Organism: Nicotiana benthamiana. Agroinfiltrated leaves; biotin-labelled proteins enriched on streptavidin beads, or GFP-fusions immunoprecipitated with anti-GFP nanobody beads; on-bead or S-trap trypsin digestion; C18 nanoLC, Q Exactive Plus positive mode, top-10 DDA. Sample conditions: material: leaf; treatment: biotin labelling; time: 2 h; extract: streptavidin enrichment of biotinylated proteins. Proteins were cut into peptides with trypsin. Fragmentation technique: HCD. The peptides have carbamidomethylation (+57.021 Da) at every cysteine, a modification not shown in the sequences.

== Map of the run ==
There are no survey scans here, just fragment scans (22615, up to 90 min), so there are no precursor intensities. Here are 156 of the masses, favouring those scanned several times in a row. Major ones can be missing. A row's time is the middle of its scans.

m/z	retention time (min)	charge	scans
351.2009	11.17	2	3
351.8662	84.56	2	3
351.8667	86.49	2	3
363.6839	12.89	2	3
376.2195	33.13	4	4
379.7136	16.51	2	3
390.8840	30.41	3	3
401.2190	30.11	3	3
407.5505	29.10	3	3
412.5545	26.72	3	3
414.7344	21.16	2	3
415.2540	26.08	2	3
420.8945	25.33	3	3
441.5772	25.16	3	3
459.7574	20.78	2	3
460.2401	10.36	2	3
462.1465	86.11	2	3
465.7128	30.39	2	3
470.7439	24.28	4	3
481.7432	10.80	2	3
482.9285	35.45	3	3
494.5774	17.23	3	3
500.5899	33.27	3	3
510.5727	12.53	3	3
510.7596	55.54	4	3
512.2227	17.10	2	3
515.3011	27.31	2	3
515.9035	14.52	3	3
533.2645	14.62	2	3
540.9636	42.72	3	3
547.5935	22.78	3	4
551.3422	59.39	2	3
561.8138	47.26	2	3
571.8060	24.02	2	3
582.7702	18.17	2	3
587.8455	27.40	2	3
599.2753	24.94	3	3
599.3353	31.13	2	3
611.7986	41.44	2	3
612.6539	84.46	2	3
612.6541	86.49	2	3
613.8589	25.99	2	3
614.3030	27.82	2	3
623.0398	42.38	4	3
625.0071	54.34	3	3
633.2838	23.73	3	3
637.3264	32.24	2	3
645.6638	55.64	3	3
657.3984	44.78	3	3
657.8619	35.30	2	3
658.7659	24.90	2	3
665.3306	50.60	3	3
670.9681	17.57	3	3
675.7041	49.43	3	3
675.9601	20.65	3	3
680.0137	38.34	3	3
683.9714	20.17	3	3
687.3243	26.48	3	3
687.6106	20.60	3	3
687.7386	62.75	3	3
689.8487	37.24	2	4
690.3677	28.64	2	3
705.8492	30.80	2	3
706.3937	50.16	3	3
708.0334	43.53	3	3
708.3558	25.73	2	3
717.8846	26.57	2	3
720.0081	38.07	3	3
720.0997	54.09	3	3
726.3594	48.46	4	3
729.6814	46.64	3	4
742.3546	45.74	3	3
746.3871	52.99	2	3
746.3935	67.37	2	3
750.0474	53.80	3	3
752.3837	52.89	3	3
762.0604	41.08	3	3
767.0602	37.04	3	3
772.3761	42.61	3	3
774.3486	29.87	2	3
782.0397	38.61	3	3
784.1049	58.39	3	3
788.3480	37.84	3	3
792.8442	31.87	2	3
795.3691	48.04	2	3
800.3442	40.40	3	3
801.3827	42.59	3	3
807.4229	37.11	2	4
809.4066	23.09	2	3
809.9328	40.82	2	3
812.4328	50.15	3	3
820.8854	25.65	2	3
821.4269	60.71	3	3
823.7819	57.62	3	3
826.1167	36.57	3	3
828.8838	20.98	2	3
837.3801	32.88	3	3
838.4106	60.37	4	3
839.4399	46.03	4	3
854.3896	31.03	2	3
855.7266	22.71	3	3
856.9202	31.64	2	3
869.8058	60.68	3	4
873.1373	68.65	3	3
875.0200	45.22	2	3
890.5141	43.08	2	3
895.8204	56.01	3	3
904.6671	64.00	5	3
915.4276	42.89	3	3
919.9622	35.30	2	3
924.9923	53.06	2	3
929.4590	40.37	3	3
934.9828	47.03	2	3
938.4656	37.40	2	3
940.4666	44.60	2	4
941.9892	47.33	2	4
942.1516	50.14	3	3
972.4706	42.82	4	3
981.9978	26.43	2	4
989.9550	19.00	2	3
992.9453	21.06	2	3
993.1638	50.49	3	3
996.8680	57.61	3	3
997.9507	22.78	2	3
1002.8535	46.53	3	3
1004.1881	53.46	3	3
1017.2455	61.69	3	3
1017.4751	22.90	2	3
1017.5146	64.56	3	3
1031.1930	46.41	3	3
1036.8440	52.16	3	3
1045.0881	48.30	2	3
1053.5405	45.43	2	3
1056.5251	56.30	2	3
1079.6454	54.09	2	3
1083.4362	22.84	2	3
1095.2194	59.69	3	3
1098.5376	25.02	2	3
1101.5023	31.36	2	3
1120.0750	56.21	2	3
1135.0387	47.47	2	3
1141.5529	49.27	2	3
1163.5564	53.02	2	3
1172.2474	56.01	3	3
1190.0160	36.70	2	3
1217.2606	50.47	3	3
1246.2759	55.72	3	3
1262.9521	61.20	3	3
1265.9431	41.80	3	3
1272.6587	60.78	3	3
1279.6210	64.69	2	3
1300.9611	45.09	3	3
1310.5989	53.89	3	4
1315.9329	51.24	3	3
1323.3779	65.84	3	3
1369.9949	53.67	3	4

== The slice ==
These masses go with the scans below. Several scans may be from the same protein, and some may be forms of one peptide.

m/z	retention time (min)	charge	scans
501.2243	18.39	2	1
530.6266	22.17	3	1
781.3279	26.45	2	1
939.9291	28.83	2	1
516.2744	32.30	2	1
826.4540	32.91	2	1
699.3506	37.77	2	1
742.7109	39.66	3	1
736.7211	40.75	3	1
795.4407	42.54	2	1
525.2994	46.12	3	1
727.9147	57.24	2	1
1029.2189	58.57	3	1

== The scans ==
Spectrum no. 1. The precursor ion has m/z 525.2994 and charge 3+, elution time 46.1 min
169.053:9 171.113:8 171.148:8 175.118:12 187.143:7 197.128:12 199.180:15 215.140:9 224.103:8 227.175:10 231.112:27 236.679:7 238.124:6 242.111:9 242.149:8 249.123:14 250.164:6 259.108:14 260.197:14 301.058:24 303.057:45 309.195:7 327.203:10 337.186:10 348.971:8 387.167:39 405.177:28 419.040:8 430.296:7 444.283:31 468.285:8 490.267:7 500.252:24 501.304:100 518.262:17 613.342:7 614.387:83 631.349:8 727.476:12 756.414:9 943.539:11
Match: EFQIIDTLIGPSLK
Match probability: 0.99
Alternative assignments: n/a
Protein: Small ribosomal subunit protein uS5 (LOC104243561, A0A1U7Y544, Nicotiana sylvestris)
Identified fragments: 171.113 int. IG | 187.143 int. TL-28 | 197.128 int. TL-18 | 199.180 int. II-28 | 215.140 int. TL | 227.175 int. II | 242.149 y5-18(2+) | 249.123 a2 | 259.108 b2-18 | 260.197 y2 | 387.167 b3-18 | 405.177 b3 | 444.283 y4 | 490.267 a4 | 500.252 b4-18 | 501.304 y5 | 518.262 b4 | 613.342 b5-18 | 614.387 y6 | 631.349 b5 | 727.476 y7 | 943.539 y9

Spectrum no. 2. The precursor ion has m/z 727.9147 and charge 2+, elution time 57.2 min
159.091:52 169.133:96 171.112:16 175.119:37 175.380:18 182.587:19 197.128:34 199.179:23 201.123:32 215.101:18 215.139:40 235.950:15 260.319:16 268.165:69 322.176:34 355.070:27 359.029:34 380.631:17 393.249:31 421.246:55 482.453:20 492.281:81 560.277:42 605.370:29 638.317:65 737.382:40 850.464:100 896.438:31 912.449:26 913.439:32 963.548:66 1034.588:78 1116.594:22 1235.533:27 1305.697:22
Match: [-17.0265]-QIPVALLVSQFEK
Match probability: 0.99
Alternative assignments: n/a
Protein: Probable thimet oligopeptidase (LOC104236568, A0A1U7XGN2, Nicotiana sylvestris)
Identified fragments: 171.112 int. VA | 197.128 a2 | 268.165 int. PVA | 322.176 b3 | 393.249 a4 | 421.246 b4 | 492.281 b5 | 605.370 b6 | 638.317 y5 | 737.382 y6 | 850.464 y7 | 963.548 y8 | 1034.588 y9

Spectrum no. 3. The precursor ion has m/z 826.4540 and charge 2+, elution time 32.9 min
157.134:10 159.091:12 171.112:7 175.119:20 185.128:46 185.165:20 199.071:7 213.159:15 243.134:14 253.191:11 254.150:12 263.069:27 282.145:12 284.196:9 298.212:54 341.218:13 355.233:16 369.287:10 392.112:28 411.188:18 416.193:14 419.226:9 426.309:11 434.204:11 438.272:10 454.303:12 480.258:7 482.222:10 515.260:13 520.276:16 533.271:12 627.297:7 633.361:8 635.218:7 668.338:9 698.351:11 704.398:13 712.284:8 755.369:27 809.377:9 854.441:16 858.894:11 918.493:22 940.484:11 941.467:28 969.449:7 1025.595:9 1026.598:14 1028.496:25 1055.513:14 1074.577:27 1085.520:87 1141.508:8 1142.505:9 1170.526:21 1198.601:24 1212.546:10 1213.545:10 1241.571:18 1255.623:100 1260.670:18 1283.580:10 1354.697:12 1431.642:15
Match: IALVGLGSSVSSTAAYR
Match probability: 0.99
Alternative assignments: n/a
Protein: Leucine aminopeptidase 2, chloroplastic (LOC104241851, A0A1U7Y8G1, Nicotiana sylvestris)
Identified fragments: 157.134 a2 | 171.112 int. GL | 175.119 y1 | 185.128 b2 | 185.165 int. LV-28 | 213.159 int. LV | 284.196 int. ALV | 298.212 b3 | 341.218 int. ALVG | 426.309 a5 | 454.303 b5 | 480.258 y4 | 668.338 y6 | 755.369 y7 | 854.441 y8 | 941.467 y9 | 1028.496 y10 | 1085.520 y11 | 1198.601 y12 | 1255.623 y13 | 1354.697 y14
Apparently also in the isolation window: M[+15.9949]DEWGVDVALTGSQK, charge 2, m/z 826.38; its peaks: 263.069 b2 | 392.112 b3 | 419.226 y4 | 520.276 y5 | 633.361 y6 | 635.218 b5 | 704.398 y7 | 918.493 y9 | 1074.577 y11

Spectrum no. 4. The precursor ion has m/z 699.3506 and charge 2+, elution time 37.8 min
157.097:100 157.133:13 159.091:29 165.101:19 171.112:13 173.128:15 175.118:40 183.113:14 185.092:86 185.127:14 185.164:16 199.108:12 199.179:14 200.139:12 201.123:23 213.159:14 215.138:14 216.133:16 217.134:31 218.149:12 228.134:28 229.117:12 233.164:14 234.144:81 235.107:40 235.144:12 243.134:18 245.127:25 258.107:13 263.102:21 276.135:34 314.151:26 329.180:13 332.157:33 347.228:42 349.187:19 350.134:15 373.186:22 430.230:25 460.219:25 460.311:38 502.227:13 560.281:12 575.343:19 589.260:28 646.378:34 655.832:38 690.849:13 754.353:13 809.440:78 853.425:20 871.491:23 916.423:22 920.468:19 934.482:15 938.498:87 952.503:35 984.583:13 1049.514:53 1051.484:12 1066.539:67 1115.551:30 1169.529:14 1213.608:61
Match: SPFQEYADILSK
Match probability: 0.99
Alternative assignments: n/a
Protein: Small ribosomal subunit protein uS5 (LOC104243561, A0A1U7Y544, Nicotiana sylvestris)
Identified fragments: 157.097 a2 | 173.128 int. LS-28 | 183.113 int. LS-18 | 185.092 b2 | 201.123 int. LS | 216.133 y2-18 | 217.134 int. PF-28 | 229.117 int. DI | 234.144 y2 | 235.107 int. YA | 245.127 int. PF | 258.107 int. QE | 276.135 int. FQ | 314.151 b3-18 | 332.157 b3 | 347.228 y3 | 350.134 int. YAD | 373.186 int. PFQ | 460.219 b4 | 460.311 y4 | 502.227 int. PFQE | 575.343 y5 | 589.260 b5 | 646.378 y6 | 655.832 y11(2+) | 809.440 y7 | 920.468 y8-18 | 1049.514 y9-17 | 1066.539 y9 | 1213.608 y10

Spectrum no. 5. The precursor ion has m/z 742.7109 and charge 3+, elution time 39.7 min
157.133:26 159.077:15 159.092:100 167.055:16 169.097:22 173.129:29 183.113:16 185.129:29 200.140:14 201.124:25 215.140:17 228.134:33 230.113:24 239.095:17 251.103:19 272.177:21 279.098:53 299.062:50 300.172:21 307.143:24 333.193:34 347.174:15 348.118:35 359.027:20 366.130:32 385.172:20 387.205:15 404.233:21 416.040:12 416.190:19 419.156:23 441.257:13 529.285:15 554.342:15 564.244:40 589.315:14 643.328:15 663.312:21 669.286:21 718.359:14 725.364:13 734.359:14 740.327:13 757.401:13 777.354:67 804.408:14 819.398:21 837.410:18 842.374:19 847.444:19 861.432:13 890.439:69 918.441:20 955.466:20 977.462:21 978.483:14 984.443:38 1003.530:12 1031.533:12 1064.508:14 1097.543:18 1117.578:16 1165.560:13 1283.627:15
Match: IASTYSDVLSANILNVEQCK selected as M+1
Match probability: 0.90
Alternative assignments: n/a
Protein: Leucine aminopeptidase 2, chloroplastic (LOC104241851, A0A1U7Y8G1, Nicotiana sylvestris)
Identified fragments: 157.133 a2 | 185.129 b2 | 307.143 y2 | 348.118 int. YSD-18 | 366.130 int. YSD | 564.244 y4 | 663.312 y5 | 777.354 y6 | 819.398 b8-18 | 890.439 y7 | 918.441 y16-17(2+) | 1003.530 y8 | 1117.578 y9

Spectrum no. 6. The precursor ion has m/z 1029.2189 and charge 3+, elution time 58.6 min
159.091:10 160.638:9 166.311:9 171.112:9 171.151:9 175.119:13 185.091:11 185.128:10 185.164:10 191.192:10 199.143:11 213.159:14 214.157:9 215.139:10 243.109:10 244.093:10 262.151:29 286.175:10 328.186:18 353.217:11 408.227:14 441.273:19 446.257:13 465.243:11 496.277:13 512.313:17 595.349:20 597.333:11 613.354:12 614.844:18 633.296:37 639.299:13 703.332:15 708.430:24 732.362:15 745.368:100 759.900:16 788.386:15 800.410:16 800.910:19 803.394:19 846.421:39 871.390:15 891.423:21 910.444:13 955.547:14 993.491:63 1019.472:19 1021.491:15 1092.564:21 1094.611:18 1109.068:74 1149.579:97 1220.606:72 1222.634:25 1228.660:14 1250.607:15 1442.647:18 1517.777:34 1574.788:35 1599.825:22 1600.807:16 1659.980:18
Match: IVDLATLTGACIVALGPSIAGVFTPSDDLAK
Match probability: 0.99
Alternative assignments: n/a
Protein: Leucine aminopeptidase 2, chloroplastic (LOC104241851, A0A1U7Y8G1, Nicotiana sylvestris)
Identified fragments: 171.112 int. VA | 185.091 int. PS | 185.128 int. LA | 185.164 a2 | 213.159 b2 | 215.139 int. TL | 286.175 int. LAT | 328.186 b3 | 441.273 b4 | 446.257 y4 | 512.313 b5 | 595.349 b6-18 | 613.354 b6 | 708.430 b7-18 | 745.368 y7 | 846.421 y8 | 955.547 b10 | 993.491 y9 | 1092.564 y10 | 1149.579 y11 | 1220.606 y12 | 1228.660 b12 | 1517.777 y15 | 1574.788 y16

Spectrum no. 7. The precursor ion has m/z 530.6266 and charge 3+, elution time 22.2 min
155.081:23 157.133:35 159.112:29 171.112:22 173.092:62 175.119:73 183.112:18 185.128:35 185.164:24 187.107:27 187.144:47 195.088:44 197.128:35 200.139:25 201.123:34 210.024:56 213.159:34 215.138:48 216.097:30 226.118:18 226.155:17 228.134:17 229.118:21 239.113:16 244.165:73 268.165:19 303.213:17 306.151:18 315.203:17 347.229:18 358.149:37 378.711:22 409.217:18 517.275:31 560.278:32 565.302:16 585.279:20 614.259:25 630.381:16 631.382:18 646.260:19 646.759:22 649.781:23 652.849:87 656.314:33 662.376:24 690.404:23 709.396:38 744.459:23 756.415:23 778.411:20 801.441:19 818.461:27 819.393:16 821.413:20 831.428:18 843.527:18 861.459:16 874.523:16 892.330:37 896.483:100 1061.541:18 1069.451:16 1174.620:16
Match: ATLGLTHPNQIEAPK
Match probability: 0.90
Alternative assignments: n/a
Protein: Leucine aminopeptidase 2, chloroplastic (LOC104241851, A0A1U7Y8G1, Nicotiana sylvestris)
Identified fragments: 155.081 b2-18 | 173.092 b2 | 226.155 y2-18 | 244.165 y2 | 268.165 b3-18 | 315.203 y3 | 409.217 int. GLTH | 517.275 b10(2+) | 565.302 b11-17(2+) | 652.849 y12(2+) | 709.396 y13(2+) | 896.483 y8

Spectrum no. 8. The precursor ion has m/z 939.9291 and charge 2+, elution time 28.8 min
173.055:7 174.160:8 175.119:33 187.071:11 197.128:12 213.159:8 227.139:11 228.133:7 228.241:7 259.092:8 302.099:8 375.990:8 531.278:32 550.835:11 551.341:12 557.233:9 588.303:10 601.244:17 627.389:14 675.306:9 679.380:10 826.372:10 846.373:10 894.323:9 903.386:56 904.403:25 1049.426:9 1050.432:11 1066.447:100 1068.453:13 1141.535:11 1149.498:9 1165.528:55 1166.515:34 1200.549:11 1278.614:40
Match: DGQ[+0.9840]EGLLVYGGNSPSNDR
Match probability: 0.90
Alternative assignments: n/a
Protein: Nitrile-specifier protein 5-like (LOC104239929, A0A1U7Y167, Nicotiana sylvestris)
Identified fragments: 173.055 b2 | 175.119 y1 | 187.071 int. GQ[+0.9840] | 213.159 int. LV | 259.092 int. Q[+0.9840]E | 302.099 b3 | 601.244 b6 | 675.306 y6 | 846.373 y8 | 903.386 y9 | 1049.426 y10-17 | 1050.432 y10-17 M+1 | 1066.447 y10 | 1165.528 y11 | 1278.614 y12

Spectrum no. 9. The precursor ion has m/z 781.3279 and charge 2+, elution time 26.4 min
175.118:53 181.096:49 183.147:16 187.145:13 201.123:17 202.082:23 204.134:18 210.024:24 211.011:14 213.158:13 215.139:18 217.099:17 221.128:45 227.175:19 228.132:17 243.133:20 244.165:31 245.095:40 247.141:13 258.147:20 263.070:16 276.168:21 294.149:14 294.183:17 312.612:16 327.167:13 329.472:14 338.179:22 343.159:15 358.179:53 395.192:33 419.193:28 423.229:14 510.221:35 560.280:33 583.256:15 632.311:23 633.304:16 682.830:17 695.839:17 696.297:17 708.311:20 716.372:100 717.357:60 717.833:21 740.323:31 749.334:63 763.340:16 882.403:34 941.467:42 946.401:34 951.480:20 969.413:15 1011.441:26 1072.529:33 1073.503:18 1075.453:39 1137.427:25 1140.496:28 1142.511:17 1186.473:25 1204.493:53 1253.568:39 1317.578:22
Match: M[+15.9949]PLEESYWDTM[+15.9949]K
Match probability: 0.99
Alternative assignments: n/a
Protein: Leucine aminopeptidase 2, chloroplastic (LOC104241851, A0A1U7Y8G1, Nicotiana sylvestris)
Identified fragments: 181.096 b2-64 | 217.099 a2 | 245.095 b2 | 294.149 y2 | 294.183 b3-64 | 358.179 b3 | 395.192 y3 | 510.221 y4 | 696.297 y5 | 749.334 prec-64(2+) | 882.403 y7-64 | 946.401 y7 | 1011.441 y8-64 | 1075.453 y8 | 1186.473 y9-18 | 1204.493 y9 | 1253.568 y10-64 | 1317.578 y10

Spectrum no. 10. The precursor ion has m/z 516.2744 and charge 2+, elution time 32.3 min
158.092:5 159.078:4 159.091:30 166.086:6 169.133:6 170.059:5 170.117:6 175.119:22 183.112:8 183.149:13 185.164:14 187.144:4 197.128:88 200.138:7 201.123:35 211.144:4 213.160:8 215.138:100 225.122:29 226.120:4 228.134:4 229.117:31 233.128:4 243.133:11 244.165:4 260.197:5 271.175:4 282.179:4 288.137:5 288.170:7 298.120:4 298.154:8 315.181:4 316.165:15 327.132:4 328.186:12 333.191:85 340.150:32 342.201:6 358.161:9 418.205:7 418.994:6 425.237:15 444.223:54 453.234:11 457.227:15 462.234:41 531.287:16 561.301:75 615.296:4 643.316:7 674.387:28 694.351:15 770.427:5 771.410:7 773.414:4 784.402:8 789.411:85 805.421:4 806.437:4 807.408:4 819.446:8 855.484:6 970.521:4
Match: EIDLVEWK
Match probability: 0.99
Alternative assignments: n/a
Protein: Leucine aminopeptidase 2, chloroplastic (LOC104241851, A0A1U7Y8G1, Nicotiana sylvestris)
Identified fragments: 159.091 immonium W | 185.164 int. LV-28 | 201.123 int. ID-28 | 213.160 int. LV | 215.138 a2 | 225.122 b2-18 | 229.117 int. ID | 243.133 b2 | 315.181 y2-18 | 316.165 y2-17 | 328.186 int. DLV | 333.191 y2 | 340.150 b3-18 | 342.201 int. IDL | 358.161 b3 | 444.223 y3-18 | 453.234 b4-18 | 457.227 int. DLVE | 462.234 y3 | 561.301 y4 | 674.387 y5 | 789.411 y6

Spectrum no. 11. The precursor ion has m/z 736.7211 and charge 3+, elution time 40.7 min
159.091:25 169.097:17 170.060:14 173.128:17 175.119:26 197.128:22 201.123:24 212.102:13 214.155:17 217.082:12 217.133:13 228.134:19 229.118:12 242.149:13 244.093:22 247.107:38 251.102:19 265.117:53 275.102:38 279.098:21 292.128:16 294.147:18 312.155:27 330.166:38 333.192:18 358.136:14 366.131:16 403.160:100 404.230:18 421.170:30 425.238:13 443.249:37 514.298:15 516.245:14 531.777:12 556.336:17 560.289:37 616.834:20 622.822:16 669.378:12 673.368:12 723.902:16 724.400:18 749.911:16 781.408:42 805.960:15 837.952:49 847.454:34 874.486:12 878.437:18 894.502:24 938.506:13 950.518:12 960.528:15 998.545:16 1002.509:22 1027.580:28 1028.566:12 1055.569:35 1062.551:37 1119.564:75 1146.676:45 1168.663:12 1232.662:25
Match: EYQIIDTLIGPSLKDEVM[+15.9949]K
Match probability: 0.99
Alternative assignments: n/a
Protein: a variant or close relative of Small ribosomal subunit protein uS5 (LOC104243561, A0A1U7Y544, Nicotiana sylvestris)
Identified fragments: 265.117 a2 | 275.102 b2-18 | 294.147 y2 | 312.155 int. IDT-18 | 330.166 int. IDT | 403.160 b3-18 | 421.170 b3 | 443.249 int. IIDT | 516.245 b4-18 | 531.777 y9(2+) | 560.289 y10(2+) | 616.834 y11(2+) | 673.368 y12(2+) | 723.902 y13(2+) | 724.400 y13(2+) M+1 | 781.408 y14(2+) | 837.952 y15(2+) | 894.502 y16(2+) | 998.545 y9-64 | 1055.569 y10-64 | 1062.551 y9 | 1119.564 y10 | 1168.663 y11-64 | 1232.662 y11

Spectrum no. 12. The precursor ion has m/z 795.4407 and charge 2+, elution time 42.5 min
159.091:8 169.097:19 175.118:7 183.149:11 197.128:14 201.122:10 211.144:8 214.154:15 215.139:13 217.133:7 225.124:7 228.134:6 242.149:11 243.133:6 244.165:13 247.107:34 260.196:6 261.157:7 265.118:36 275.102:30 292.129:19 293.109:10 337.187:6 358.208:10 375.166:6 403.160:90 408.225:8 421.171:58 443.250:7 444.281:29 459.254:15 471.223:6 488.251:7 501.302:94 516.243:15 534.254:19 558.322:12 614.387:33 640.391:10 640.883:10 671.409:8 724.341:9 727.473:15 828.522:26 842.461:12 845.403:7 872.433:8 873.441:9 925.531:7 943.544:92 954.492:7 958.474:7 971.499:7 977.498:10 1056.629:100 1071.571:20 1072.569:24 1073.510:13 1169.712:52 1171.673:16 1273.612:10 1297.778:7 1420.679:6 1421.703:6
Against scan 11, this peptide measures about 618.27 Da lighter. Shared peaks include scan 11's b3. Moved by the same mass: that scan's y9 to 444.281 (y4 here), y10 to 501.302 (y5 here), y11 to 614.387 (y6 here).
Match: EYQIIDTLIGPSLK
Match probability: 0.99
Alternative assignments: n/a
Protein: a variant or close relative of Small ribosomal subunit protein uS5 (LOC104243561, A0A1U7Y544, Nicotiana sylvestris)
Identified fragments: 197.128 int. TL-18 | 201.122 int. SL | 214.154 int. QI-28 | 215.139 int. TL | 242.149 int. QI | 260.196 y2 | 265.118 a2 | 275.102 b2-18 | 292.129 int. YQ | 293.109 b2 | 403.160 b3-18 | 421.171 b3 | 443.250 int. IIDT | 444.281 y4 | 501.302 y5 | 516.243 b4-18 | 534.254 b4 | 614.387 y6 | 727.473 y7 | 828.522 y8 | 845.403 b7-18 | 925.531 y9-18 | 943.544 y9 | 1056.629 y10 | 1071.571 b9-18 | 1072.569 b9-18 M+1 | 1169.712 y11 | 1297.778 y12

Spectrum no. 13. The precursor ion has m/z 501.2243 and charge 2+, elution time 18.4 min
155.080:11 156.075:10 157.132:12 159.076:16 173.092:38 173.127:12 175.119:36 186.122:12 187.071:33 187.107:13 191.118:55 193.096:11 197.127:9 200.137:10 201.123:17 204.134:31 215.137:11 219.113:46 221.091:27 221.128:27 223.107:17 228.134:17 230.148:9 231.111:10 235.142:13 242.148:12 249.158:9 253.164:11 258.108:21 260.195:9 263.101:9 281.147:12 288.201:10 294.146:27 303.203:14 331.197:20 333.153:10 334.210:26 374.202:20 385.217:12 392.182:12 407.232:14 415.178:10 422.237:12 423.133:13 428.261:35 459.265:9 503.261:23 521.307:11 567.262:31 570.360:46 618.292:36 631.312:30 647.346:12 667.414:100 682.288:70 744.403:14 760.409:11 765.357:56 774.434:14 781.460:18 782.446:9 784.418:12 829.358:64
Match: ATFDCLM[+15.9949]K
Match probability: 0.99
Alternative assignments: n/a
Protein: Small ribosomal subunit protein uS5 (LOC104243561, A0A1U7Y544, Nicotiana sylvestris)
Identified fragments: 155.080 b2-18 | 173.092 b2 | 230.148 y2-64 | 294.146 y2 | 407.232 y3 | 415.178 y6(2+) | 503.261 y4-64 | 567.262 y4 | 618.292 y5-64 | 682.288 y5 | 765.357 y6-64 | 829.358 y6

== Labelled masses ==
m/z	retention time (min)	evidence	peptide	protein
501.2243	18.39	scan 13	ATFDCLM[+15.9949]K	Small ribosomal subunit protein uS5 (A0A1U7Y544)
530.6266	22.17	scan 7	ATLGLTHPNQIEAPK	Leucine aminopeptidase 2, chloroplastic (A0A1U7Y8G1)
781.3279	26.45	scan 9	M[+15.9949]PLEESYWDTM[+15.9949]K	Leucine aminopeptidase 2, chloroplastic (A0A1U7Y8G1)
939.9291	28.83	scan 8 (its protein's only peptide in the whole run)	DGQ[+0.9840]EGLLVYGGNSPSNDR	Nitrile-specifier protein 5-like (A0A1U7Y167) (rests on one peptide)
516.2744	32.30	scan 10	EIDLVEWK	Leucine aminopeptidase 2, chloroplastic (A0A1U7Y8G1)
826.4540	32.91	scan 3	IALVGLGSSVSSTAAYR	Leucine aminopeptidase 2, chloroplastic (A0A1U7Y8G1)
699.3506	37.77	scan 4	SPFQEYADILSK	Small ribosomal subunit protein uS5 (A0A1U7Y544)
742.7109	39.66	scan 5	IASTYSDVLSANILNVEQCK selected as M+1	Leucine aminopeptidase 2, chloroplastic (A0A1U7Y8G1)
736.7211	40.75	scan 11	EYQIIDTLIGPSLKDEVM[+15.9949]K	a variant or close relative of Small ribosomal subunit protein uS5 (A0A1U7Y544)
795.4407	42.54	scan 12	EYQIIDTLIGPSLK	a variant or close relative of Small ribosomal subunit protein uS5 (A0A1U7Y544)
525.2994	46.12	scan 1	EFQIIDTLIGPSLK	Small ribosomal subunit protein uS5 (A0A1U7Y544)
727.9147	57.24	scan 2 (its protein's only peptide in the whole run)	[-17.0265]-QIPVALLVSQFEK	Probable thimet oligopeptidase (A0A1U7XGN2) (rests on one peptide)
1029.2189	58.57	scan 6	IVDLATLTGACIVALGPSIAGVFTPSDDLAK	Leucine aminopeptidase 2, chloroplastic (A0A1U7Y8G1)

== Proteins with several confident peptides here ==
- Scans 1, 4, 11, 12 and 13: 5 peptides of Small ribosomal subunit protein uS5 (LOC104243561, A0A1U7Y544, Nicotiana sylvestris) or of its close relatives.
- Scans 3, 5, 6, 7, 9 and 10: 6 peptides of Leucine aminopeptidase 2, chloroplastic (LOC104241851, A0A1U7Y8G1, Nicotiana sylvestris). These scans cover residues 57-71, 78-85, 151-167, 284-303, 451-481 and 497-508 of its 576 residues.